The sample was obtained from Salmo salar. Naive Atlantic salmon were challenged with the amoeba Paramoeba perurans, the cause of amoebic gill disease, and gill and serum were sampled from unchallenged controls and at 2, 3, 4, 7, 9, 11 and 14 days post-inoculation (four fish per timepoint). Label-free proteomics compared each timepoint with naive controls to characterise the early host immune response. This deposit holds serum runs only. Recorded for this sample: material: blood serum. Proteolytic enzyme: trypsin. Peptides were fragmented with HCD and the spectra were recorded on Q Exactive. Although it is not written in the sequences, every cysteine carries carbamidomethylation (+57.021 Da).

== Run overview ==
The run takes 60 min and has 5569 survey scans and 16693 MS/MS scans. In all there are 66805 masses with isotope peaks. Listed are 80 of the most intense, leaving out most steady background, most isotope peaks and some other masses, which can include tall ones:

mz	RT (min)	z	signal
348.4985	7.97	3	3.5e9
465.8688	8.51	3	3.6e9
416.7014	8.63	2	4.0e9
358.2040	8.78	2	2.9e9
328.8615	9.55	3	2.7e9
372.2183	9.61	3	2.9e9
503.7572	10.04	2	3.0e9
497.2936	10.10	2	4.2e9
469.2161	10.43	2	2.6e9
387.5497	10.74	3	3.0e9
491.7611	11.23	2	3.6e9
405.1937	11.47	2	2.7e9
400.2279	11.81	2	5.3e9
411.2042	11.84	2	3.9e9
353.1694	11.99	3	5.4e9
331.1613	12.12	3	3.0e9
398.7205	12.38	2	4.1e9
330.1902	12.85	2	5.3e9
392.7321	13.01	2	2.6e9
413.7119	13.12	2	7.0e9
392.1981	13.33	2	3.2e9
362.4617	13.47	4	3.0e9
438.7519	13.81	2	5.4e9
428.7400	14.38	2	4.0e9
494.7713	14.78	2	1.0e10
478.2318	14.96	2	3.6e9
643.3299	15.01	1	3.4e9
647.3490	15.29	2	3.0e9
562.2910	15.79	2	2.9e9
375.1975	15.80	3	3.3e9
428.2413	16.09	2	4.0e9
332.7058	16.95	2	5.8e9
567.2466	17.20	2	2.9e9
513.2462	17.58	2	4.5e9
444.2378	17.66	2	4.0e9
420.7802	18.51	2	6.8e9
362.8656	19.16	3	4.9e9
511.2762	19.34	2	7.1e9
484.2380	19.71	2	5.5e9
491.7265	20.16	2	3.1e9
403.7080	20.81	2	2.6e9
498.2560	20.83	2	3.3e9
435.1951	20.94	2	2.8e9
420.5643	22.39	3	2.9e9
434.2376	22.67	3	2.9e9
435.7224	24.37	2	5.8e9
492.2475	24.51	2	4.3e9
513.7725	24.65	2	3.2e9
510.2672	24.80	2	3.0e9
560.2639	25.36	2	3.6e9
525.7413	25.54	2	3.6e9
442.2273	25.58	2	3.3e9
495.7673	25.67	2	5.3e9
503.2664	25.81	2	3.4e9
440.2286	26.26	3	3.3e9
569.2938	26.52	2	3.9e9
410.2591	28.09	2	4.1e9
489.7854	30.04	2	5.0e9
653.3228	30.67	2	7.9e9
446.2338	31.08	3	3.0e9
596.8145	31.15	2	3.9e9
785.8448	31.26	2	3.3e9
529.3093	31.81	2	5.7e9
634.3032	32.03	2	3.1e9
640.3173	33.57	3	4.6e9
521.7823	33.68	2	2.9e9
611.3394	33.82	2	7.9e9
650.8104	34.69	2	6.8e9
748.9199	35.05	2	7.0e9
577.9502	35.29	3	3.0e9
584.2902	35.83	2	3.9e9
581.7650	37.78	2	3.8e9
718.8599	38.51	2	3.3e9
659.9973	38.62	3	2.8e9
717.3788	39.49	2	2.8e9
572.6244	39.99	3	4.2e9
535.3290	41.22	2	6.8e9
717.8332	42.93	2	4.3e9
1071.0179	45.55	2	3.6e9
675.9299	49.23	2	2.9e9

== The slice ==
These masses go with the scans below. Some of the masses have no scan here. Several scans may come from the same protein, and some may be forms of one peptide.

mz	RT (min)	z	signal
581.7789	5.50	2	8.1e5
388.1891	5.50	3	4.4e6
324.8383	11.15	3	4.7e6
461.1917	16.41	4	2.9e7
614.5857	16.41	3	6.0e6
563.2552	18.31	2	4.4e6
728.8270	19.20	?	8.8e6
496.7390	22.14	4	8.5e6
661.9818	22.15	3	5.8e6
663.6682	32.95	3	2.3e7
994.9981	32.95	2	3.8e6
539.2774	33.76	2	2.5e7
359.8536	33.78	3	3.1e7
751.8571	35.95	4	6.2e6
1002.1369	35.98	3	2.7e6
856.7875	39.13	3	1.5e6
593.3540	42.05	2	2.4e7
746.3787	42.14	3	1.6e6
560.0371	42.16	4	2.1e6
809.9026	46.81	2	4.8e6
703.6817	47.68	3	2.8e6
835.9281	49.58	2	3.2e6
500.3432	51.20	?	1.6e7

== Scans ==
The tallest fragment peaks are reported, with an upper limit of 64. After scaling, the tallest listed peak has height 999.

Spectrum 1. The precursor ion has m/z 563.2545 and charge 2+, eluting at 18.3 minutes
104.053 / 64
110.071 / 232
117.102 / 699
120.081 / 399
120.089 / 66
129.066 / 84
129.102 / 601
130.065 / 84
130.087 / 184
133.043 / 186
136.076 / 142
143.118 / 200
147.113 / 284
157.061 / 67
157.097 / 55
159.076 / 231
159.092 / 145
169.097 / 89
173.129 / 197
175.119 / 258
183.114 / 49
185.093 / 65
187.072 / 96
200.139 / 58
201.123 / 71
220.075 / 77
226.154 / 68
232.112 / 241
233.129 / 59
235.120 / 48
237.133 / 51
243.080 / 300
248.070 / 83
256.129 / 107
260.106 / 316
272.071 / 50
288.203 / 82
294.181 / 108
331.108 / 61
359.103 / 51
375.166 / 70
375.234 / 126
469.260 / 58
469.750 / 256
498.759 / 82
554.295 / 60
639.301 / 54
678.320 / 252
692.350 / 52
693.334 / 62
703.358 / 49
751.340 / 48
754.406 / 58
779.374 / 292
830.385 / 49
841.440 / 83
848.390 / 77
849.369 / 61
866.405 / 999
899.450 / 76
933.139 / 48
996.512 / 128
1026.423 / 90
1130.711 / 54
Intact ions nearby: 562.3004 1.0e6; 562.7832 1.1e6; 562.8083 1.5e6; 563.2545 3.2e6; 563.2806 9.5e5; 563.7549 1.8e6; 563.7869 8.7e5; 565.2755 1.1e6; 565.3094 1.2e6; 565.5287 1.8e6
Possible peptides: {"VCSTDGMSIR": 0.99}
Protein: C3/C5 convertase (LOC106569366, A0A1S3LZP4)
Fragment ions:
104.053 / 64 imm. M
110.071 / 232 none
117.102 / 699 none
120.081 / 399 none
120.089 / 66 none
129.066 / 84 none
129.102 / 601 none
130.065 / 84 none
130.087 / 184 none
133.043 / 186 imm. C(cam)
136.076 / 142 none
143.118 / 200 none
147.113 / 284 none
157.061 / 67 none
157.097 / 55 none
159.076 / 231 none
159.092 / 145 none
169.097 / 89 none
173.129 / 197 none
175.119 / 258 y1
183.114 / 49 none
185.093 / 65 none
187.072 / 96 none
200.139 / 58 none
201.123 / 71 none
220.075 / 77 none
226.154 / 68 none
232.112 / 241 a2
233.129 / 59 none
235.120 / 48 none
237.133 / 51 none
243.080 / 300 none
248.070 / 83 none
256.129 / 107 none
260.106 / 316 b2
272.071 / 50 none
288.203 / 82 y2
294.181 / 108 none
331.108 / 61 none
359.103 / 51 none
375.166 / 70 none
375.234 / 126 y3
469.260 / 58 none
469.750 / 256 none
498.759 / 82 none
554.295 / 60 none
639.301 / 54 none
678.320 / 252 y6
692.350 / 52 none
693.334 / 62 none
703.358 / 49 none
751.340 / 48 none
754.406 / 58 none
779.374 / 292 y7
830.385 / 49 none
841.440 / 83 none
848.390 / 77 y8-H2O
849.369 / 61 y8-NH3
866.405 / 999 y8
899.450 / 76 none
933.139 / 48 none
996.512 / 128 none
1026.423 / 90 y9
1130.711 / 54 none

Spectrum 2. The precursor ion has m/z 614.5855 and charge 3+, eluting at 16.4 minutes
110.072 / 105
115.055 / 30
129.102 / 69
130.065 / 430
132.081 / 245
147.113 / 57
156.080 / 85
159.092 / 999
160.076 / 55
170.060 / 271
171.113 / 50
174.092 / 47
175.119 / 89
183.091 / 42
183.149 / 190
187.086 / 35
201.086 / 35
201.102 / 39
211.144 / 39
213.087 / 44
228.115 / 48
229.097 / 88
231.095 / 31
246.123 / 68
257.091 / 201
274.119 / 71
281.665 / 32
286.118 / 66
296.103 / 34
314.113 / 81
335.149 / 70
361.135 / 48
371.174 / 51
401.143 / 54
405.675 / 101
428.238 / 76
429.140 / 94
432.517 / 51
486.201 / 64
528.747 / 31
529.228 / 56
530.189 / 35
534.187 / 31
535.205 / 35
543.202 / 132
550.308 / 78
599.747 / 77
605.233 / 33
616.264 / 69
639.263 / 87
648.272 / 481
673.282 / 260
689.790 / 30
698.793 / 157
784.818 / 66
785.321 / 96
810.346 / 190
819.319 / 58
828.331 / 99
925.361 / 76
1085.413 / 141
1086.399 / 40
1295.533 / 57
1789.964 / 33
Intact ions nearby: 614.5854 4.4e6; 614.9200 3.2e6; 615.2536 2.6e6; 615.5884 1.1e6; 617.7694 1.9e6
Possible peptides: {"WSGDTPICDHGSGHCR": 0.99}
Protein: C3/C5 convertase (LOC106569366, A0A1S3LZP4)
Fragment ions:
110.072 / 105 imm. H
115.055 / 30 none
129.102 / 69 none
130.065 / 430 none
132.081 / 245 none
147.113 / 57 none
156.080 / 85 none
159.092 / 999 imm. W
160.076 / 55 none
170.060 / 271 none
171.113 / 50 none
174.092 / 47 none
175.119 / 89 y1
183.091 / 42 none
183.149 / 190 internal-PI-CO
187.086 / 35 none
201.086 / 35 none
201.102 / 39 none
211.144 / 39 internal-PI
213.087 / 44 none
228.115 / 48 none
229.097 / 88 none
231.095 / 31 none
246.123 / 68 a2
257.091 / 201 none
274.119 / 71 b2
281.665 / 32 none
286.118 / 66 none
296.103 / 34 none
314.113 / 81 none
335.149 / 70 y2
361.135 / 48 internal-SGDT
371.174 / 51 internal-PIC
401.143 / 54 none
405.675 / 101 y7^2+
428.238 / 76 none
429.140 / 94 none
432.517 / 51 none
486.201 / 64 internal-PICD
528.747 / 31 none
529.228 / 56 y4
530.189 / 35 none
534.187 / 31 none
535.205 / 35 none
543.202 / 132 y9^2+
550.308 / 78 none
599.747 / 77 y10^2+
605.233 / 33 none
616.264 / 69 y5
639.263 / 87 y11-H2O^2+
648.272 / 481 y11^2+
673.282 / 260 y6
689.790 / 30 y12-H2O^2+
698.793 / 157 y12^2+
784.818 / 66 y14^2+
785.321 / 96 y14^2+ isotope
810.346 / 190 y7
819.319 / 58 y15-H2O^2+
828.331 / 99 y15^2+
925.361 / 76 y8
1085.413 / 141 none
1086.399 / 40 none
1295.533 / 57 y11
1789.964 / 33 none

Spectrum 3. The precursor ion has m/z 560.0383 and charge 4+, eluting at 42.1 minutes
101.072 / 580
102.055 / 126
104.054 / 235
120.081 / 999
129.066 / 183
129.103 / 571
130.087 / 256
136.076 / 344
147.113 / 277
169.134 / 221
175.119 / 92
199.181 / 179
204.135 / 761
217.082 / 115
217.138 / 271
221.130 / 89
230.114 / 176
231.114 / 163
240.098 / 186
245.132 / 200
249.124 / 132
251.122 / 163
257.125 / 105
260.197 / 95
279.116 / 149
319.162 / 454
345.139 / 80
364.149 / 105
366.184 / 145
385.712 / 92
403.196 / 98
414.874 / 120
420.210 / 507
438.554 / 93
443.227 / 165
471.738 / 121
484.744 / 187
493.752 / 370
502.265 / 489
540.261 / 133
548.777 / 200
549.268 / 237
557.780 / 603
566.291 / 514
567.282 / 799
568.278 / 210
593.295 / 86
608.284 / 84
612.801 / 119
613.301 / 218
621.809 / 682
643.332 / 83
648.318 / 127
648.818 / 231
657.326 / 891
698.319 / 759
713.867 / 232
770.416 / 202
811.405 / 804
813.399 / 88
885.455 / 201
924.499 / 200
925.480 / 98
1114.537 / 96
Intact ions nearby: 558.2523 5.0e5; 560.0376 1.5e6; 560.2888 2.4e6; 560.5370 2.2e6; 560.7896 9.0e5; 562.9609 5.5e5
Possible peptides: {"KRNELEDTQQAIIMFTDGK": 0.99}
Protein: C3/C5 convertase (LOC106569366, A0A1S3LZP4)
Fragment ions:
101.072 / 580 imm. Q
102.055 / 126 imm. E
104.054 / 235 imm. M
120.081 / 999 imm. F
129.066 / 183 none
129.103 / 571 y1-H2O
130.087 / 256 y1-NH3
136.076 / 344 none
147.113 / 277 y1
169.134 / 221 none
175.119 / 92 none
199.181 / 179 none
204.135 / 761 y2
217.082 / 115 internal-DT
217.138 / 271 internal-IM-CO
221.130 / 89 internal-FT-CO
230.114 / 176 internal-TQ
231.114 / 163 internal-FT-H2O
240.098 / 186 none
245.132 / 200 internal-IM
249.124 / 132 internal-FT
251.122 / 163 internal-MF-CO
257.125 / 105 internal-QQ
260.197 / 95 none
279.116 / 149 internal-MF
319.162 / 454 y3
345.139 / 80 internal-DTQ
364.149 / 105 internal-FTD
366.184 / 145 none
385.712 / 92 b6^2+
403.196 / 98 none
414.874 / 120 b10^3+
420.210 / 507 y4
438.554 / 93 b11^3+
443.227 / 165 b7^2+
471.738 / 121 none
484.744 / 187 b8-H2O^2+
493.752 / 370 b8^2+
502.265 / 489 none
540.261 / 133 none
548.777 / 200 b9-H2O^2+
549.268 / 237 y5-H2O
557.780 / 603 b9^2+
566.291 / 514 none
567.282 / 799 y5
568.278 / 210 none
593.295 / 86 none
608.284 / 84 none
612.801 / 119 b10-H2O^2+
613.301 / 218 b10-NH3^2+
621.809 / 682 b10^2+
643.332 / 83 none
648.318 / 127 b11-H2O^2+
648.818 / 231 b11-NH3^2+
657.326 / 891 b11^2+
698.319 / 759 y6
713.867 / 232 b12^2+
770.416 / 202 b6
811.405 / 804 y7
813.399 / 88 none
885.455 / 201 b7
924.499 / 200 y8
925.480 / 98 none
1114.537 / 96 b9

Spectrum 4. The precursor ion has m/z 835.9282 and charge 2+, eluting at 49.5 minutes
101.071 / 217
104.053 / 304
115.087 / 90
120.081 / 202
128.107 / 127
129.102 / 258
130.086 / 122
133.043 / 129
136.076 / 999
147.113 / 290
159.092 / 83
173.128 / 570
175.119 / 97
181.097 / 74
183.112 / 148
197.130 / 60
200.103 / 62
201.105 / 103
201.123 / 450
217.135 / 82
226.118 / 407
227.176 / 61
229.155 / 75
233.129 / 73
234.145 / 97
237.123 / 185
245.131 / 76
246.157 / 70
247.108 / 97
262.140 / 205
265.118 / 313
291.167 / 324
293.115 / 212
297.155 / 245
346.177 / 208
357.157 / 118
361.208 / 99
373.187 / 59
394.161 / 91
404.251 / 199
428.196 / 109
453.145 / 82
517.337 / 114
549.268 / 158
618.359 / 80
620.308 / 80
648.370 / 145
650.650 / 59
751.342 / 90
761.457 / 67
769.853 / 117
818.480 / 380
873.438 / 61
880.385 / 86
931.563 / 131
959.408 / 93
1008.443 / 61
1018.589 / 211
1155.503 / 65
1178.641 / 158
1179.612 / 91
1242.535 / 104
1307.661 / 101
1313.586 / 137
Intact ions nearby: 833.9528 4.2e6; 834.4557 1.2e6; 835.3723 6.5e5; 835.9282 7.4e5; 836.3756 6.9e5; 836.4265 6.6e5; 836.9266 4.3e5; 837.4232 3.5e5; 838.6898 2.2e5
Possible peptides: {"VTYECSLGLMLLGSK": 0.99}
Protein: C3/C5 convertase (LOC106569366, A0A1S3LZP4)
Fragment ions:
101.071 / 217 none
104.053 / 304 imm. M
115.087 / 90 none
120.081 / 202 none
128.107 / 127 none
129.102 / 258 y1-H2O
130.086 / 122 y1-NH3
133.043 / 129 imm. C(cam)
136.076 / 999 imm. Y
147.113 / 290 y1
159.092 / 83 none
173.128 / 570 a2
175.119 / 97 none
181.097 / 74 none
183.112 / 148 b2-H2O
197.130 / 60 none
200.103 / 62 none
201.105 / 103 none
201.123 / 450 b2
217.135 / 82 internal-LM-CO
226.118 / 407 none
227.176 / 61 internal-LL
229.155 / 75 none
233.129 / 73 none
234.145 / 97 y2
237.123 / 185 internal-TY-CO
245.131 / 76 internal-LM
246.157 / 70 none
247.108 / 97 internal-TY-H2O
262.140 / 205 none
265.118 / 313 internal-TY
291.167 / 324 y3
293.115 / 212 internal-YE
297.155 / 245 none
346.177 / 208 b3-H2O
357.157 / 118 none
361.208 / 99 none
373.187 / 59 none
394.161 / 91 internal-TYE
404.251 / 199 y4
428.196 / 109 none
453.145 / 82 internal-YEC
517.337 / 114 y5
549.268 / 158 none
618.359 / 80 none
620.308 / 80 none
648.370 / 145 y6
650.650 / 59 none
751.342 / 90 none
761.457 / 67 y7
769.853 / 117 none
818.480 / 380 y8
873.438 / 61 none
880.385 / 86 none
931.563 / 131 y9
959.408 / 93 none
1008.443 / 61 none
1018.589 / 211 y10
1155.503 / 65 none
1178.641 / 158 y11
1179.612 / 91 none
1242.535 / 104 none
1307.661 / 101 y12
1313.586 / 137 none
Looks chimeric with: MPQASFQEMAGMVDK, 2+, precursor 835.37. Ions: y2 262.140, b3 357.157, y3 361.208, b4 428.196, y5 549.268, y6 620.308, y7 751.342, y8 880.385, y9 1008.443, y12 1313.586

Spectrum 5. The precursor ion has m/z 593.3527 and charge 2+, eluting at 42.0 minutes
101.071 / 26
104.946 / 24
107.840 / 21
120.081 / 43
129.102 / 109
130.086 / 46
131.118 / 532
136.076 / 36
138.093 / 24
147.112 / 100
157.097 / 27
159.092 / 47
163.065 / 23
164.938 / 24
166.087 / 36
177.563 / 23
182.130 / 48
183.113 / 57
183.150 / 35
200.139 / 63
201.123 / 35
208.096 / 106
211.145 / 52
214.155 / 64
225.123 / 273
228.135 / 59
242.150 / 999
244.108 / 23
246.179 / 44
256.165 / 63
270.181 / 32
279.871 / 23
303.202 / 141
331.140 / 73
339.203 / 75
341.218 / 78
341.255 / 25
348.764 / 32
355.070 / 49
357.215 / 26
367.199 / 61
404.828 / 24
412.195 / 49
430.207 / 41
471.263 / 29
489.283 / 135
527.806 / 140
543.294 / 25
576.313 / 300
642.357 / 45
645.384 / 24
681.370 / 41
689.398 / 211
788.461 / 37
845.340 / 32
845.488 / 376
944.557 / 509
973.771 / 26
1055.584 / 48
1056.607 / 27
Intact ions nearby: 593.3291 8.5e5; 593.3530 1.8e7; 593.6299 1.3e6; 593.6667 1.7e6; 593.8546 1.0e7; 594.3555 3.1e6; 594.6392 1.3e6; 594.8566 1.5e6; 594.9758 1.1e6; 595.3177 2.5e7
Possible peptides: {"IQVGVISWGVK": 0.99}
Protein: C3/C5 convertase (LOC106569366, A0A1S3LZP4)
Fragment ions:
101.071 / 26 imm. Q
104.946 / 24 none
107.840 / 21 none
120.081 / 43 none
129.102 / 109 y1-H2O
130.086 / 46 y1-NH3
131.118 / 532 none
136.076 / 36 none
138.093 / 24 none
147.112 / 100 y1
157.097 / 27 internal-VG
159.092 / 47 imm. W
163.065 / 23 none
164.938 / 24 none
166.087 / 36 none
177.563 / 23 none
182.130 / 48 none
183.113 / 57 internal-IS-H2O
183.150 / 35 none
200.139 / 63 internal-QV-CO
201.123 / 35 internal-IS
208.096 / 106 none
211.145 / 52 none
214.155 / 64 a2
225.123 / 273 b2-NH3
228.135 / 59 internal-QV
242.150 / 999 b2
244.108 / 23 internal-WG
246.179 / 44 y2
256.165 / 63 internal-VGV
270.181 / 32 internal-GVI
279.871 / 23 none
303.202 / 141 y3
331.140 / 73 internal-SWG
339.203 / 75 none
341.218 / 78 b3
341.255 / 25 none
348.764 / 32 none
355.070 / 49 none
357.215 / 26 internal-GVIS
367.199 / 61 none
404.828 / 24 none
412.195 / 49 none
430.207 / 41 internal-SWGV
471.263 / 29 none
489.283 / 135 y4
527.806 / 140 y10-H2O^2+
543.294 / 25 none
576.313 / 300 y5
642.357 / 45 none
645.384 / 24 none
681.370 / 41 none
689.398 / 211 y6
788.461 / 37 y7
845.340 / 32 none
845.488 / 376 y8
944.557 / 509 y9
973.771 / 26 none
1055.584 / 48 y10-NH3
1056.607 / 27 none

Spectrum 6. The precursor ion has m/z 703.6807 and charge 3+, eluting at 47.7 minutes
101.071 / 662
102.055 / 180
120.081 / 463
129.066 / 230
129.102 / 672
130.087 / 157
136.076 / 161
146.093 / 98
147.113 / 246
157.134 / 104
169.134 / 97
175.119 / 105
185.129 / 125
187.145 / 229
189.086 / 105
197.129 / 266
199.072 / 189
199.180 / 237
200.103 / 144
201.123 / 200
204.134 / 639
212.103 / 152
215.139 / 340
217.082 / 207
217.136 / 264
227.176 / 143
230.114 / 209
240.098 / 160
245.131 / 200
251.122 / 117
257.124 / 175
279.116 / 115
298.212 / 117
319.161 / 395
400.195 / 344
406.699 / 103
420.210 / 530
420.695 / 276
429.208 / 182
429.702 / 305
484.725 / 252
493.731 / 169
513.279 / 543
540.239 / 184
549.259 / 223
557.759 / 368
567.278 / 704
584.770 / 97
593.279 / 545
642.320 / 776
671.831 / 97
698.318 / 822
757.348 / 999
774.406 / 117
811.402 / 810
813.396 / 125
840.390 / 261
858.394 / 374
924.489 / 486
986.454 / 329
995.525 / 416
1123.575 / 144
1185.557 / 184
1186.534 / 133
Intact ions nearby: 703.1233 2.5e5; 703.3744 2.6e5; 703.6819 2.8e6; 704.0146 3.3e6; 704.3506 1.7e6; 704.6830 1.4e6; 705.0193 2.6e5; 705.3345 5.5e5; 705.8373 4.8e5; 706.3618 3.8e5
Against scan 3, this peptide measures about 128.10 Da lighter. Shared peaks include scan 3's y1, y2, y3, y4, y5, y6, y7 and y8. Shifted by that mass, divided by the ion's charge: that scan's b6 to 642.320 (b5 here), b7 to 757.348 (b6 here), b8^2+ to 429.702 (b7^2+ here), b9 to 986.454 (b8 here), b9^2+ to 493.731 (b8^2+ here).
Possible peptides: {"RNELEDTQQAIIMFTDGK": 0.99}
Protein: C3/C5 convertase (LOC106569366, A0A1S3LZP4)
Fragment ions:
101.071 / 662 imm. Q
102.055 / 180 imm. E
120.081 / 463 imm. F
129.066 / 230 none
129.102 / 672 y1-H2O
130.087 / 157 y1-NH3
136.076 / 161 none
146.093 / 98 none
147.113 / 246 y1
157.134 / 104 internal-AI-CO
169.134 / 97 none
175.119 / 105 none
185.129 / 125 internal-AI
187.145 / 229 none
189.086 / 105 internal-DT-CO
197.129 / 266 none
199.072 / 189 internal-DT-H2O
199.180 / 237 internal-II-CO
200.103 / 144 internal-QA
201.123 / 200 none
204.134 / 639 y2
212.103 / 152 internal-TQ-H2O
215.139 / 340 none
217.082 / 207 internal-DT
217.136 / 264 internal-IM-CO
227.176 / 143 internal-II
230.114 / 209 internal-TQ
240.098 / 160 none
245.131 / 200 internal-IM
251.122 / 117 internal-MF-CO
257.124 / 175 internal-QQ
279.116 / 115 internal-MF
298.212 / 117 internal-AII
319.161 / 395 y3
400.195 / 344 b3
406.699 / 103 none
420.210 / 530 y4
420.695 / 276 b7-H2O^2+
429.208 / 182 internal-TQQA
429.702 / 305 b7^2+
484.725 / 252 b8-H2O^2+
493.731 / 169 b8^2+
513.279 / 543 b4
540.239 / 184 none
549.259 / 223 none
557.759 / 368 b9^2+
567.278 / 704 y5
584.770 / 97 b10-NH3^2+
593.279 / 545 b10^2+
642.320 / 776 b5
671.831 / 97 none
698.318 / 822 y6
757.348 / 999 b6
774.406 / 117 none
811.402 / 810 y7
813.396 / 125 none
840.390 / 261 b7-H2O
858.394 / 374 b7
924.489 / 486 y8
986.454 / 329 b8
995.525 / 416 y9
1123.575 / 144 y10
1185.557 / 184 b10
1186.534 / 133 none

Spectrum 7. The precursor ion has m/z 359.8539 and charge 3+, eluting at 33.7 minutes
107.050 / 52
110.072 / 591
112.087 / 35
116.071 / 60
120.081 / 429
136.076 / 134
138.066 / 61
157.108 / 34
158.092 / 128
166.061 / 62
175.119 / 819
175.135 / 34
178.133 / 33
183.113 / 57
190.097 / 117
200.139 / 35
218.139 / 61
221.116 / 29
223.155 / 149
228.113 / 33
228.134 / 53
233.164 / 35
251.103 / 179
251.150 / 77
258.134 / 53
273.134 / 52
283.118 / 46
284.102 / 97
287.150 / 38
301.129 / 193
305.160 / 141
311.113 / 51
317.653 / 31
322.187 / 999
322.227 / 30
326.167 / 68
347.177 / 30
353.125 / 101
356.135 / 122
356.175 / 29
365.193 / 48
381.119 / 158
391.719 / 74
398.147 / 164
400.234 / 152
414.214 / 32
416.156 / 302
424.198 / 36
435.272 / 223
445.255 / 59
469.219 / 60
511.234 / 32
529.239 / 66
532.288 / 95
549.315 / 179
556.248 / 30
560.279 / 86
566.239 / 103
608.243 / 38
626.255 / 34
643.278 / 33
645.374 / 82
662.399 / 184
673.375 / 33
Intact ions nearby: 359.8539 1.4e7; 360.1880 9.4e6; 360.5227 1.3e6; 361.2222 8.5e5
Possible peptides: {"DYHINLFR": 0.99}
Protein: C3/C5 convertase (LOC106569366, A0A1S3LZP4)
Fragment ions:
107.050 / 52 none
110.072 / 591 imm. H
112.087 / 35 imm. R-NH3
116.071 / 60 none
120.081 / 429 imm. F
136.076 / 134 imm. Y
138.066 / 61 none
157.108 / 34 y1-H2O
158.092 / 128 y1-NH3
166.061 / 62 none
175.119 / 819 y1
175.135 / 34 none
178.133 / 33 none
183.113 / 57 none
190.097 / 117 none
200.139 / 35 internal-IN-CO
218.139 / 61 y3^2+
221.116 / 29 none
223.155 / 149 internal-HI-CO
228.113 / 33 none
228.134 / 53 internal-IN
233.164 / 35 none
251.103 / 179 a2
251.150 / 77 internal-HI
258.134 / 53 none
273.134 / 52 internal-YH-CO
283.118 / 46 none
284.102 / 97 none
287.150 / 38 none
301.129 / 193 internal-YH
305.160 / 141 y2-NH3
311.113 / 51 none
317.653 / 31 none
322.187 / 999 y2
322.227 / 30 none
326.167 / 68 none
347.177 / 30 none
353.125 / 101 none
356.135 / 122 none
356.175 / 29 none
365.193 / 48 internal-HIN
381.119 / 158 none
391.719 / 74 y6-NH3^2+
398.147 / 164 b3-H2O
400.234 / 152 y6^2+
414.214 / 32 internal-YHI
416.156 / 302 b3
424.198 / 36 none
435.272 / 223 y3
445.255 / 59 none
469.219 / 60 none
511.234 / 32 b4-H2O
529.239 / 66 b4
532.288 / 95 y4-NH3
549.315 / 179 y4
556.248 / 30 none
560.279 / 86 none
566.239 / 103 none
608.243 / 38 none
626.255 / 34 b5-NH3
643.278 / 33 b5
645.374 / 82 y5-NH3
662.399 / 184 y5
673.375 / 33 none

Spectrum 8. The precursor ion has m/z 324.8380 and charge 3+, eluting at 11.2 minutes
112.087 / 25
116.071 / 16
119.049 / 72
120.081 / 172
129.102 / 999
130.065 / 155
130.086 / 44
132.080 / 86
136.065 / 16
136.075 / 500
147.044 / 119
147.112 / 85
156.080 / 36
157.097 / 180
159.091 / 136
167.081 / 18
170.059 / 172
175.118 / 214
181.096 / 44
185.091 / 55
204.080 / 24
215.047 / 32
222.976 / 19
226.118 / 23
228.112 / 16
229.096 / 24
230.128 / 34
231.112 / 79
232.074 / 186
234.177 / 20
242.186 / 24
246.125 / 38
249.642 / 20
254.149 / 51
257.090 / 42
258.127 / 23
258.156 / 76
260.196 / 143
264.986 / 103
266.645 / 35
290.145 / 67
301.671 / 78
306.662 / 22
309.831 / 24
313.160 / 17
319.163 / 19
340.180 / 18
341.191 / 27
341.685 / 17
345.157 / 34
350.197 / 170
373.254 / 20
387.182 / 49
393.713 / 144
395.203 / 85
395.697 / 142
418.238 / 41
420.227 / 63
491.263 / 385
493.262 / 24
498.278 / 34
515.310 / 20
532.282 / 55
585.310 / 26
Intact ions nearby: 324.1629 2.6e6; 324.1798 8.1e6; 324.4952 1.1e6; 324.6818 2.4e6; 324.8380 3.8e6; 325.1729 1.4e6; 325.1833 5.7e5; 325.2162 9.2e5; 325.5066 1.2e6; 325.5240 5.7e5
Possible peptides: {"WSPSPSRR": 0.99}
Protein: C3/C5 convertase (LOC106569366, A0A1S3LZP4)
Fragment ions:
112.087 / 25 imm. R-NH3
116.071 / 16 none
119.049 / 72 none
120.081 / 172 none
129.102 / 999 none
130.065 / 155 none
130.086 / 44 none
132.080 / 86 none
136.065 / 16 none
136.075 / 500 none
147.044 / 119 none
147.112 / 85 none
156.080 / 36 none
157.097 / 180 none
159.091 / 136 imm. W
167.081 / 18 none
170.059 / 172 none
175.118 / 214 y1
181.096 / 44 none
185.091 / 55 none
204.080 / 24 none
215.047 / 32 none
222.976 / 19 none
226.118 / 23 none
228.112 / 16 none
229.096 / 24 none
230.128 / 34 none
231.112 / 79 none
232.074 / 186 none
234.177 / 20 none
242.186 / 24 none
246.125 / 38 a2
249.642 / 20 y4-NH3^2+
254.149 / 51 none
257.090 / 42 none
258.127 / 23 none
258.156 / 76 y4^2+
260.196 / 143 none
264.986 / 103 none
266.645 / 35 none
290.145 / 67 none
301.671 / 78 y5^2+
306.662 / 22 none
309.831 / 24 none
313.160 / 17 none
319.163 / 19 prec-NH3^3+
340.180 / 18 none
341.191 / 27 y6-H2O^2+
341.685 / 17 y6-NH3^2+
345.157 / 34 none
350.197 / 170 y6^2+
373.254 / 20 none
387.182 / 49 none
393.713 / 144 y7^2+
395.203 / 85 none
395.697 / 142 none
418.238 / 41 none
420.227 / 63 none
491.263 / 385 none
493.262 / 24 none
498.278 / 34 y4-NH3
515.310 / 20 none
532.282 / 55 none
585.310 / 26 y5-NH3

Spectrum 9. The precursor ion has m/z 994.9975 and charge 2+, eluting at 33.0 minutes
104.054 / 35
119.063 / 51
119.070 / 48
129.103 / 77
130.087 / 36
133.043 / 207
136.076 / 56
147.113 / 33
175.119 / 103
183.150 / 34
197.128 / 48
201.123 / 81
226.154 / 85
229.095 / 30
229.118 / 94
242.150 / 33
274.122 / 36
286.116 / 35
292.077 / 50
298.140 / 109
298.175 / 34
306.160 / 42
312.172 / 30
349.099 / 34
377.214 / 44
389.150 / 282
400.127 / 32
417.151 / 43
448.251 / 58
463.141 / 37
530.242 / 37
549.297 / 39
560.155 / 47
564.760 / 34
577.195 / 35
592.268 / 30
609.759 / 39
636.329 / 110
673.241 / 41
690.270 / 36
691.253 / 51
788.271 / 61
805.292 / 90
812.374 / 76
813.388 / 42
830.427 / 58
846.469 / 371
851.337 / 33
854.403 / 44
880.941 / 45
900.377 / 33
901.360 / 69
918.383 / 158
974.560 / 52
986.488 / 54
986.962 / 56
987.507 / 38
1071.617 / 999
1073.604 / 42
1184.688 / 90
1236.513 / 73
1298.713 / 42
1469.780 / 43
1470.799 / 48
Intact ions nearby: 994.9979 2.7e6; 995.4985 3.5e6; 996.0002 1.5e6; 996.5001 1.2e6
Possible peptides: {"DLCMGNNIPKPLSTATTR": 0.99}
Protein: C3/C5 convertase (LOC106569366, A0A1S3LZP4)
Fragment ions:
104.054 / 35 imm. M
119.063 / 51 none
119.070 / 48 none
129.103 / 77 none
130.087 / 36 none
133.043 / 207 imm. C(cam)
136.076 / 56 none
147.113 / 33 none
175.119 / 103 y1
183.150 / 34 none
197.128 / 48 none
201.123 / 81 a2
226.154 / 85 internal-PK
229.095 / 30 internal-NN
229.118 / 94 b2
242.150 / 33 none
274.122 / 36 internal-LC
286.116 / 35 internal-GNN
292.077 / 50 internal-CM
298.140 / 109 none
298.175 / 34 internal-PLS
306.160 / 42 none
312.172 / 30 none
349.099 / 34 internal-CMG
377.214 / 44 y3
389.150 / 282 b3
400.127 / 32 none
417.151 / 43 none
448.251 / 58 y4
463.141 / 37 internal-CMGN
530.242 / 37 none
549.297 / 39 y5
560.155 / 47 none
564.760 / 34 none
577.195 / 35 none
592.268 / 30 none
609.759 / 39 none
636.329 / 110 y6
673.241 / 41 b6-H2O
690.270 / 36 none
691.253 / 51 b6
788.271 / 61 b7-NH3
805.292 / 90 b7
812.374 / 76 none
813.388 / 42 none
830.427 / 58 none
846.469 / 371 y8
851.337 / 33 none
854.403 / 44 none
880.941 / 45 y16^2+
900.377 / 33 b8-H2O
901.360 / 69 b8-NH3
918.383 / 158 b8
974.560 / 52 y9
986.488 / 54 prec-NH3^2+
986.962 / 56 none
987.507 / 38 none
1071.617 / 999 y10
1073.604 / 42 none
1184.688 / 90 y11
1236.513 / 73 none
1298.713 / 42 none
1469.780 / 43 none
1470.799 / 48 none

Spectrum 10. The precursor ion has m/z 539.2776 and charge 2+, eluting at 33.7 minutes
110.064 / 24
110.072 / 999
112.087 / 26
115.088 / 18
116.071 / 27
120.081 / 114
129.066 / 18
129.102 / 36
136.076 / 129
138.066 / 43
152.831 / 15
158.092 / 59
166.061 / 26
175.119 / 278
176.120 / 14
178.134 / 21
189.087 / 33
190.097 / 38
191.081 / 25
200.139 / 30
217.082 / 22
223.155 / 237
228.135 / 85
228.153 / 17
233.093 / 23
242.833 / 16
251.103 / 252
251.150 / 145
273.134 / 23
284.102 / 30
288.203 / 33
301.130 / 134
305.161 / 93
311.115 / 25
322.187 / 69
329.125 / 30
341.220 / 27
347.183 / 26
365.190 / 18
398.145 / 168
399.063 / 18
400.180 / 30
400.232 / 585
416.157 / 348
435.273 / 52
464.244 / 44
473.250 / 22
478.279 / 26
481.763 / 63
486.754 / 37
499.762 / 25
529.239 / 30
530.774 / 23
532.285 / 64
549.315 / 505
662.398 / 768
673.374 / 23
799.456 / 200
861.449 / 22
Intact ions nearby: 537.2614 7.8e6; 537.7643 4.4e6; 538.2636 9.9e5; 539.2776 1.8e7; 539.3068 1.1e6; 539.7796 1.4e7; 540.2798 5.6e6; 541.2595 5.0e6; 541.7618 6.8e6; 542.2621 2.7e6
The same neutral mass as scan 7, in a different charge state and at about the same time. Recurring here: scan 7's b3, b4, y1, y2, y3, y4, y5 and y6^2+.
Possible peptides: {"DYHINLFR": 0.99}
Protein: C3/C5 convertase (LOC106569366, A0A1S3LZP4)
Fragment ions:
110.064 / 24 none
110.072 / 999 imm. H
112.087 / 26 imm. R-NH3
115.088 / 18 none
116.071 / 27 none
120.081 / 114 imm. F
129.066 / 18 none
129.102 / 36 none
136.076 / 129 imm. Y
138.066 / 43 none
152.831 / 15 none
158.092 / 59 y1-NH3
166.061 / 26 none
175.119 / 278 y1
176.120 / 14 none
178.134 / 21 none
189.087 / 33 none
190.097 / 38 none
191.081 / 25 none
200.139 / 30 internal-IN-CO
217.082 / 22 none
223.155 / 237 internal-HI-CO
228.135 / 85 internal-IN
228.153 / 17 none
233.093 / 23 none
242.833 / 16 none
251.103 / 252 a2
251.150 / 145 internal-HI
273.134 / 23 internal-YH-CO
284.102 / 30 none
288.203 / 33 none
301.130 / 134 internal-YH
305.161 / 93 y2-NH3
311.115 / 25 none
322.187 / 69 y2
329.125 / 30 none
341.220 / 27 internal-INL
347.183 / 26 none
365.190 / 18 none
398.145 / 168 b3-H2O
399.063 / 18 none
400.180 / 30 none
400.232 / 585 y6^2+
416.157 / 348 b3
435.273 / 52 y3
464.244 / 44 none
473.250 / 22 y7-NH3^2+
478.279 / 26 internal-HINL
481.763 / 63 y7^2+
486.754 / 37 none
499.762 / 25 none
529.239 / 30 b4
530.774 / 23 none
532.285 / 64 y4-NH3
549.315 / 505 y4
662.398 / 768 y5
673.374 / 23 none
799.456 / 200 y6
861.449 / 22 none

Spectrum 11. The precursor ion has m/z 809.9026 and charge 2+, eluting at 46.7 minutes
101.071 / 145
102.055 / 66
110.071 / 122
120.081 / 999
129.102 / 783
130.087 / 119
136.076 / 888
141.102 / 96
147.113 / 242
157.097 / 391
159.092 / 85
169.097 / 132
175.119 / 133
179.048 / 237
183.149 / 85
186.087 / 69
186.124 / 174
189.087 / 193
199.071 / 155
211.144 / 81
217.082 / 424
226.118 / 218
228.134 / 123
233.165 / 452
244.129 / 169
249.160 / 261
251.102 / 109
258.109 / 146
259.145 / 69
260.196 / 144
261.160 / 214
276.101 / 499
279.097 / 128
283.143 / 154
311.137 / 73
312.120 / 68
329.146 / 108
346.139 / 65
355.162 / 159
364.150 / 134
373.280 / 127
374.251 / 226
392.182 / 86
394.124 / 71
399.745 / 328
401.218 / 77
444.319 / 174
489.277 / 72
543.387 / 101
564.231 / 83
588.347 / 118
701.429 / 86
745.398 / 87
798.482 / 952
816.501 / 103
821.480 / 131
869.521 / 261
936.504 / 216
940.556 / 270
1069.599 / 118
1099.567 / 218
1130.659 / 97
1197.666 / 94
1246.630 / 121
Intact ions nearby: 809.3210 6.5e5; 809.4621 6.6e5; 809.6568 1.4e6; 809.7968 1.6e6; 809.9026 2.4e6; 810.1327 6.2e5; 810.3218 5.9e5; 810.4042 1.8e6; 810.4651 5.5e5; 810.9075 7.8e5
Possible peptides: {"GVSEFYDYDVALLK": 0.99}
Protein: C3/C5 convertase (LOC106569366, A0A1S3LZP4)
Fragment ions:
101.071 / 145 none
102.055 / 66 imm. E
110.071 / 122 none
120.081 / 999 imm. F
129.102 / 783 a2
130.087 / 119 y1-NH3
136.076 / 888 imm. Y
141.102 / 96 none
147.113 / 242 y1
157.097 / 391 b2
159.092 / 85 none
169.097 / 132 none
175.119 / 133 none
179.048 / 237 none
183.149 / 85 none
186.087 / 69 none
186.124 / 174 none
189.087 / 193 none
199.071 / 155 none
211.144 / 81 none
217.082 / 424 none
226.118 / 218 b3-H2O
228.134 / 123 none
233.165 / 452 none
244.129 / 169 b3
249.160 / 261 none
251.102 / 109 none
258.109 / 146 none
259.145 / 69 none
260.196 / 144 y2
261.160 / 214 none
276.101 / 499 none
279.097 / 128 none
283.143 / 154 none
311.137 / 73 none
312.120 / 68 none
329.146 / 108 none
346.139 / 65 internal-SEF-H2O
355.162 / 159 b4-H2O
364.150 / 134 internal-SEF
373.280 / 127 y3
374.251 / 226 none
392.182 / 86 none
394.124 / 71 internal-DYD
399.745 / 328 none
401.218 / 77 none
444.319 / 174 y4
489.277 / 72 none
543.387 / 101 y5
564.231 / 83 none
588.347 / 118 none
701.429 / 86 none
745.398 / 87 none
798.482 / 952 none
816.501 / 103 none
821.480 / 131 y7
869.521 / 261 none
936.504 / 216 y8
940.556 / 270 none
1069.599 / 118 none
1099.567 / 218 y9
1130.659 / 97 none
1197.666 / 94 none
1246.630 / 121 y10

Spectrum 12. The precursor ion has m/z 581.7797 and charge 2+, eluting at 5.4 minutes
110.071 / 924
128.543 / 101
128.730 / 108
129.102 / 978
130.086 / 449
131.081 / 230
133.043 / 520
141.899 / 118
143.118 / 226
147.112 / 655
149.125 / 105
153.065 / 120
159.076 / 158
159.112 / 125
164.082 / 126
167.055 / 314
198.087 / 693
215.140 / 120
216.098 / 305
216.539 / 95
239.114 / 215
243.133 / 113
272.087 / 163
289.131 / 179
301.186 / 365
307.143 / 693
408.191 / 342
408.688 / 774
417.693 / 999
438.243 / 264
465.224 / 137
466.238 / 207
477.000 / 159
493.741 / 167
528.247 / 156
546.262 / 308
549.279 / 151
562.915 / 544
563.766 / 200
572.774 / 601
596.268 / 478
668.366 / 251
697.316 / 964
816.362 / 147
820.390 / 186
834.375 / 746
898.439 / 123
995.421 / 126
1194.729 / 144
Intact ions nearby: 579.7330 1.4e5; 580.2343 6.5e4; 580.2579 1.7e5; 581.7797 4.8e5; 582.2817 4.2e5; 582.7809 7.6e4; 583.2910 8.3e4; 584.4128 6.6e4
Possible peptides: {"ASGLHTSTTCK": 0.99}
Protein: C3/C5 convertase (LOC106569366, A0A1S3LZP4)
Fragment ions:
110.071 / 924 imm. H
128.543 / 101 none
128.730 / 108 none
129.102 / 978 y1-H2O
130.086 / 449 y1-NH3
131.081 / 230 a2
133.043 / 520 imm. C(cam)
141.899 / 118 none
143.118 / 226 none
147.112 / 655 y1
149.125 / 105 none
153.065 / 120 none
159.076 / 158 b2
159.112 / 125 none
164.082 / 126 none
167.055 / 314 none
198.087 / 693 b3-H2O
215.140 / 120 none
216.098 / 305 b3
216.539 / 95 none
239.114 / 215 internal-HT
243.133 / 113 none
272.087 / 163 none
289.131 / 179 y2-H2O
301.186 / 365 none
307.143 / 693 y2
408.191 / 342 y3
408.688 / 774 y7-H2O^2+
417.693 / 999 y7^2+
438.243 / 264 a5
465.224 / 137 y8-H2O^2+
466.238 / 207 b5
477.000 / 159 none
493.741 / 167 y9-H2O^2+
528.247 / 156 none
546.262 / 308 y10^2+
549.279 / 151 b6-H2O
562.915 / 544 none
563.766 / 200 none
572.774 / 601 prec-H2O^2+
596.268 / 478 y5
668.366 / 251 none
697.316 / 964 y6
816.362 / 147 y7-H2O
820.390 / 186 none
834.375 / 746 y7
898.439 / 123 none
995.421 / 126 none
1194.729 / 144 none

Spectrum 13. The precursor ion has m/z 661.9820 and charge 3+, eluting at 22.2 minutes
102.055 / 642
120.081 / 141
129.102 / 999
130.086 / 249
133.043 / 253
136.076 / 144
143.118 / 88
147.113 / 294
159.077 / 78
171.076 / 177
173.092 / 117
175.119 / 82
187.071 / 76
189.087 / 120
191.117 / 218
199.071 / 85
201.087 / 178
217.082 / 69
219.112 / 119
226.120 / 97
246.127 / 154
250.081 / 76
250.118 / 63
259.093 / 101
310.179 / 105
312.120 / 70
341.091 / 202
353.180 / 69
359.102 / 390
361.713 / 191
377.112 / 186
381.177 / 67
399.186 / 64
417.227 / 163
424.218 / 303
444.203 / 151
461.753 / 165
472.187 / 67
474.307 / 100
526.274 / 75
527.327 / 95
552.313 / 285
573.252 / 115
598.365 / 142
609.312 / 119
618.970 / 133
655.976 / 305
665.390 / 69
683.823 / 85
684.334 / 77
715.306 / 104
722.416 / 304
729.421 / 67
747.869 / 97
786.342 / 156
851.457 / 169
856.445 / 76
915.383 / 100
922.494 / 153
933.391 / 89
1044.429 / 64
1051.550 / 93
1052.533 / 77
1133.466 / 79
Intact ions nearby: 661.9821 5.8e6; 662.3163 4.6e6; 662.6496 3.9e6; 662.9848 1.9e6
Possible peptides: {"ESCIKDAEEAEGIKNYK": 0.99}
Protein: C3/C5 convertase (LOC106569366, A0A1S3LZP4)
Fragment ions:
102.055 / 642 a1
120.081 / 141 none
129.102 / 999 y1-H2O
130.086 / 249 y1-NH3
133.043 / 253 imm. C(cam)
136.076 / 144 imm. Y
143.118 / 88 none
147.113 / 294 y1
159.077 / 78 internal-DA-CO
171.076 / 177 none
173.092 / 117 internal-AE-CO
175.119 / 82 none
187.071 / 76 internal-DA
189.087 / 120 a2
191.117 / 218 none
199.071 / 85 b2-H2O
201.087 / 178 internal-AE
217.082 / 69 b2
219.112 / 119 none
226.120 / 97 none
246.127 / 154 none
250.081 / 76 none
250.118 / 63 none
259.093 / 101 internal-EE
310.179 / 105 y2
312.120 / 70 none
341.091 / 202 none
353.180 / 69 none
359.102 / 390 b3-H2O
361.713 / 191 y6^2+
377.112 / 186 b3
381.177 / 67 none
399.186 / 64 none
417.227 / 163 y7-H2O^2+
424.218 / 303 y3
444.203 / 151 none
461.753 / 165 y8^2+
472.187 / 67 b4-H2O
474.307 / 100 none
526.274 / 75 y9^2+
527.327 / 95 none
552.313 / 285 y4
573.252 / 115 none
598.365 / 142 none
609.312 / 119 none
618.970 / 133 y16^3+
655.976 / 305 prec-H2O^3+
665.390 / 69 y5
683.823 / 85 y12^2+
684.334 / 77 none
715.306 / 104 b6-H2O
722.416 / 304 y6
729.421 / 67 none
747.869 / 97 y13^2+
786.342 / 156 b7-H2O
851.457 / 169 y7
856.445 / 76 none
915.383 / 100 b8-H2O
922.494 / 153 y8
933.391 / 89 b8
1044.429 / 64 b9-H2O
1051.550 / 93 y9
1052.533 / 77 none
1133.466 / 79 b10

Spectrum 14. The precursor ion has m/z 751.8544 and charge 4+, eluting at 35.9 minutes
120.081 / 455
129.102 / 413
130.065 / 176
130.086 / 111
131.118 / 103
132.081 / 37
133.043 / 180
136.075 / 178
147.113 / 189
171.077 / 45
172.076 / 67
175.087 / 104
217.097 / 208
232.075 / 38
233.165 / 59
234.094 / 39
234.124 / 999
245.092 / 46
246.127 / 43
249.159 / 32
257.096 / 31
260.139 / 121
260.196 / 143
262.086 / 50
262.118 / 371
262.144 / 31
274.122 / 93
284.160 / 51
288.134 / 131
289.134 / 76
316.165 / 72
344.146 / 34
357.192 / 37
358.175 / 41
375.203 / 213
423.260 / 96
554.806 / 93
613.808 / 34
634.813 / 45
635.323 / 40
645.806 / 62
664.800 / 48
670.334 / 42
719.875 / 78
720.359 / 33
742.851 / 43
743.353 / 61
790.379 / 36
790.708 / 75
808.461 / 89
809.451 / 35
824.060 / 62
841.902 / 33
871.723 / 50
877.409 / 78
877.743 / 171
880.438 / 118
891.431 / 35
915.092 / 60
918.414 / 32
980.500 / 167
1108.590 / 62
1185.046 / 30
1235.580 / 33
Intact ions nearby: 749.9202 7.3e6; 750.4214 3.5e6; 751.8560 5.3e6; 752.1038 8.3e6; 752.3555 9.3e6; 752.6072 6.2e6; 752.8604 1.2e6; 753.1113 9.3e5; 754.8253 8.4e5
Possible peptides: {"NFLCTGGTEDKVEDVACKGDSGGALYLK": 0.99}
Protein: C3/C5 convertase (LOC106569366, A0A1S3LZP4)
Fragment ions:
120.081 / 455 imm. F
129.102 / 413 y1-H2O
130.065 / 176 none
130.086 / 111 y1-NH3
131.118 / 103 none
132.081 / 37 none
133.043 / 180 imm. C(cam)
136.075 / 178 imm. Y
147.113 / 189 y1
171.077 / 45 none
172.076 / 67 none
175.087 / 104 none
217.097 / 208 none
232.075 / 38 internal-AC
233.165 / 59 none
234.094 / 39 none
234.124 / 999 a2
245.092 / 46 b2-NH3
246.127 / 43 internal-LC-CO
249.159 / 32 none
257.096 / 31 none
260.139 / 121 none
260.196 / 143 y2
262.086 / 50 internal-CT
262.118 / 371 b2
262.144 / 31 none
274.122 / 93 internal-LC
284.160 / 51 none
288.134 / 131 none
289.134 / 76 internal-CK
316.165 / 72 none
344.146 / 34 internal-VED
357.192 / 37 b3-H2O
358.175 / 41 b3-NH3
375.203 / 213 b3
423.260 / 96 y3
554.806 / 93 y11^2+
613.808 / 34 none
634.813 / 45 y12^2+
635.323 / 40 none
645.806 / 62 none
664.800 / 48 none
670.334 / 42 y13^2+
719.875 / 78 y14^2+
720.359 / 33 none
742.851 / 43 none
743.353 / 61 none
790.379 / 36 y23^3+
790.708 / 75 y23^3+ isotope
808.461 / 89 y8
809.451 / 35 none
824.060 / 62 y24^3+
841.902 / 33 y16^2+
871.723 / 50 none
877.409 / 78 y25^3+
877.743 / 171 y25^3+ isotope
880.438 / 118 none
891.431 / 35 y17^2+
915.092 / 60 y26^3+
918.414 / 32 none
980.500 / 167 y10
1108.590 / 62 y11
1185.046 / 30 y23^2+
1235.580 / 33 y24^2+

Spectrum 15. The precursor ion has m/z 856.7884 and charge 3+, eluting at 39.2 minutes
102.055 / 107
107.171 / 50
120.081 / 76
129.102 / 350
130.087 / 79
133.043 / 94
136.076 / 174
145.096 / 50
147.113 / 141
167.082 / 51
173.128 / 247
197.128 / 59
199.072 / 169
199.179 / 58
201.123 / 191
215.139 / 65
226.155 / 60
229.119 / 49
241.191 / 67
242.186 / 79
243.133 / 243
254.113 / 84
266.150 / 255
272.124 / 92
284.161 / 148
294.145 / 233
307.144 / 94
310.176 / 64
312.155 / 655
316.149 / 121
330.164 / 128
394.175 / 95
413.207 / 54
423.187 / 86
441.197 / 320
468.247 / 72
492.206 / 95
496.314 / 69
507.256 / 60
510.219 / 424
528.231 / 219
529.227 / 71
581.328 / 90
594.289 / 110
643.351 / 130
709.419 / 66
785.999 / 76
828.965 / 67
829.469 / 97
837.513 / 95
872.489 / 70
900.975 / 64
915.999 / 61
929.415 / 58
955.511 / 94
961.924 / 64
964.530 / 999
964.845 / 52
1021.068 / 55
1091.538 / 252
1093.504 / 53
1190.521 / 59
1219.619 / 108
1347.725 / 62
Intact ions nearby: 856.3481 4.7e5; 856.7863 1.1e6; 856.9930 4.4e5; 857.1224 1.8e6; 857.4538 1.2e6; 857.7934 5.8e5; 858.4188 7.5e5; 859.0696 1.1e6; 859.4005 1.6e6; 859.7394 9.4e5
Possible peptides: unknown

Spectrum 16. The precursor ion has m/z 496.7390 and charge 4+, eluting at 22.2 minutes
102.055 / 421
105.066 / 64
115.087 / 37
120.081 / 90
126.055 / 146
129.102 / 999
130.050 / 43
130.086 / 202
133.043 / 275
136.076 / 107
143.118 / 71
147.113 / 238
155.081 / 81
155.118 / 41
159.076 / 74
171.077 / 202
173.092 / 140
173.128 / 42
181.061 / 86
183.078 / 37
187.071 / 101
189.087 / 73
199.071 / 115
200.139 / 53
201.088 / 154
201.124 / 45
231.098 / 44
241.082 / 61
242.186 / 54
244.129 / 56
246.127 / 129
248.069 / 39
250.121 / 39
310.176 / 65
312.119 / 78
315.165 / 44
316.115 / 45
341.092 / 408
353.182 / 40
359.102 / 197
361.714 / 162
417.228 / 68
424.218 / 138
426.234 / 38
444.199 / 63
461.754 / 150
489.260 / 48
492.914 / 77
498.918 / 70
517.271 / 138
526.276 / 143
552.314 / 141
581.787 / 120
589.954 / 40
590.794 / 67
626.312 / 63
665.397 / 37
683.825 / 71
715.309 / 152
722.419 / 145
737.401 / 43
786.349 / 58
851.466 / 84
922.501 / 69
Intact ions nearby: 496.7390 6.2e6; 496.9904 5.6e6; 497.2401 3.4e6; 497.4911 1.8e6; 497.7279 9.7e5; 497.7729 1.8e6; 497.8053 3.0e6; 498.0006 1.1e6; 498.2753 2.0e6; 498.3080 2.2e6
The same neutral mass as scan 13, at another charge and at about the same time. Shared peaks include scan 13's y5, y6, y6^2+, y7, y8, y8^2+, y9^2+ and y12^2+.
Possible peptides: {"ESCIKDAEEAEGIKNYK": 0.99}
Protein: C3/C5 convertase (LOC106569366, A0A1S3LZP4)
Fragment ions:
102.055 / 421 a1
105.066 / 64 none
115.087 / 37 none
120.081 / 90 none
126.055 / 146 none
129.102 / 999 y1-H2O
130.050 / 43 none
130.086 / 202 y1-NH3
133.043 / 275 imm. C(cam)
136.076 / 107 imm. Y
143.118 / 71 none
147.113 / 238 y1
155.081 / 81 none
155.118 / 41 none
159.076 / 74 internal-DA-CO
171.077 / 202 none
173.092 / 140 internal-AE-CO
173.128 / 42 none
181.061 / 86 none
183.078 / 37 internal-AE-H2O
187.071 / 101 internal-DA
189.087 / 73 a2
199.071 / 115 b2-H2O
200.139 / 53 none
201.088 / 154 internal-AE
201.124 / 45 none
231.098 / 44 none
241.082 / 61 none
242.186 / 54 internal-IK
244.129 / 56 internal-KD
246.127 / 129 none
248.069 / 39 internal-SC
250.121 / 39 none
310.176 / 65 y2
312.119 / 78 none
315.165 / 44 internal-KDA
316.115 / 45 internal-DAE
341.092 / 408 none
353.182 / 40 none
359.102 / 197 b3-H2O
361.714 / 162 y6^2+
417.228 / 68 y7-H2O^2+
424.218 / 138 y3
426.234 / 38 y7^2+
444.199 / 63 none
461.754 / 150 y8^2+
489.260 / 48 none
492.914 / 77 none
498.918 / 70 y13^3+
517.271 / 138 y9-H2O^2+
526.276 / 143 y9^2+
552.314 / 141 y4
581.787 / 120 y10-H2O^2+
589.954 / 40 y15^3+
590.794 / 67 y10^2+
626.312 / 63 y11^2+
665.397 / 37 y5
683.825 / 71 y12^2+
715.309 / 152 b6-H2O
722.419 / 145 y6
737.401 / 43 none
786.349 / 58 b7-H2O
851.466 / 84 y7
922.501 / 69 y8

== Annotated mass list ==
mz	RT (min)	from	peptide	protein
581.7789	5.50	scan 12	ASGLHTSTTCK	C3/C5 convertase (A0A1S3LZP4)
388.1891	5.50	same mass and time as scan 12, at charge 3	ASGLHTSTTCK	C3/C5 convertase (A0A1S3LZP4)
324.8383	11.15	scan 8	WSPSPSRR	C3/C5 convertase (A0A1S3LZP4)
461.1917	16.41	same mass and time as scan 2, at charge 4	WSGDTPICDHGSGHCR	C3/C5 convertase (A0A1S3LZP4)
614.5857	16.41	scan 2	WSGDTPICDHGSGHCR	C3/C5 convertase (A0A1S3LZP4)
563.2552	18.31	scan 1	VCSTDGMSIR	C3/C5 convertase (A0A1S3LZP4)
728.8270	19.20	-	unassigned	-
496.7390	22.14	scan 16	ESCIKDAEEAEGIKNYK	C3/C5 convertase (A0A1S3LZP4)
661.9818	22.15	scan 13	ESCIKDAEEAEGIKNYK	C3/C5 convertase (A0A1S3LZP4)
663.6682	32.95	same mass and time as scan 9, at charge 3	DLCMGNNIPKPLSTATTR	C3/C5 convertase (A0A1S3LZP4)
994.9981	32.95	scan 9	DLCMGNNIPKPLSTATTR	C3/C5 convertase (A0A1S3LZP4)
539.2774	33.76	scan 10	DYHINLFR	C3/C5 convertase (A0A1S3LZP4)
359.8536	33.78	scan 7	DYHINLFR	C3/C5 convertase (A0A1S3LZP4)
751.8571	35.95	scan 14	NFLCTGGTEDKVEDVACKGDSGGALYLK	C3/C5 convertase (A0A1S3LZP4)
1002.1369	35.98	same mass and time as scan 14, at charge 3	NFLCTGGTEDKVEDVACKGDSGGALYLK	C3/C5 convertase (A0A1S3LZP4)
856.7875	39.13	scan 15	unassigned	-
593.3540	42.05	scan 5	IQVGVISWGVK	C3/C5 convertase (A0A1S3LZP4)
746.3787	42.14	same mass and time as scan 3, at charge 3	KRNELEDTQQAIIMFTDGK	C3/C5 convertase (A0A1S3LZP4)
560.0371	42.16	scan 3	KRNELEDTQQAIIMFTDGK	C3/C5 convertase (A0A1S3LZP4)
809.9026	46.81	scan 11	GVSEFYDYDVALLK	C3/C5 convertase (A0A1S3LZP4)
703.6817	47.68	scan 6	RNELEDTQQAIIMFTDGK	C3/C5 convertase (A0A1S3LZP4)
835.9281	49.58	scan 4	VTYECSLGLMLLGSK	C3/C5 convertase (A0A1S3LZP4)
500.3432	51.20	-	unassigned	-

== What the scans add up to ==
- Scans 1, 2, 3, 4, 5, 6, 7, 8, 9, 10, 11, 12, 13, 14 and 16: 13 peptides of C3/C5 convertase (LOC106569366, A0A1S3LZP4). These scans cover residues 26-35, 75-82, 139-154, 175-189, 356-374, 551-564, 589-599, 637-653, 659-686 and 692-728 of its 753 residues.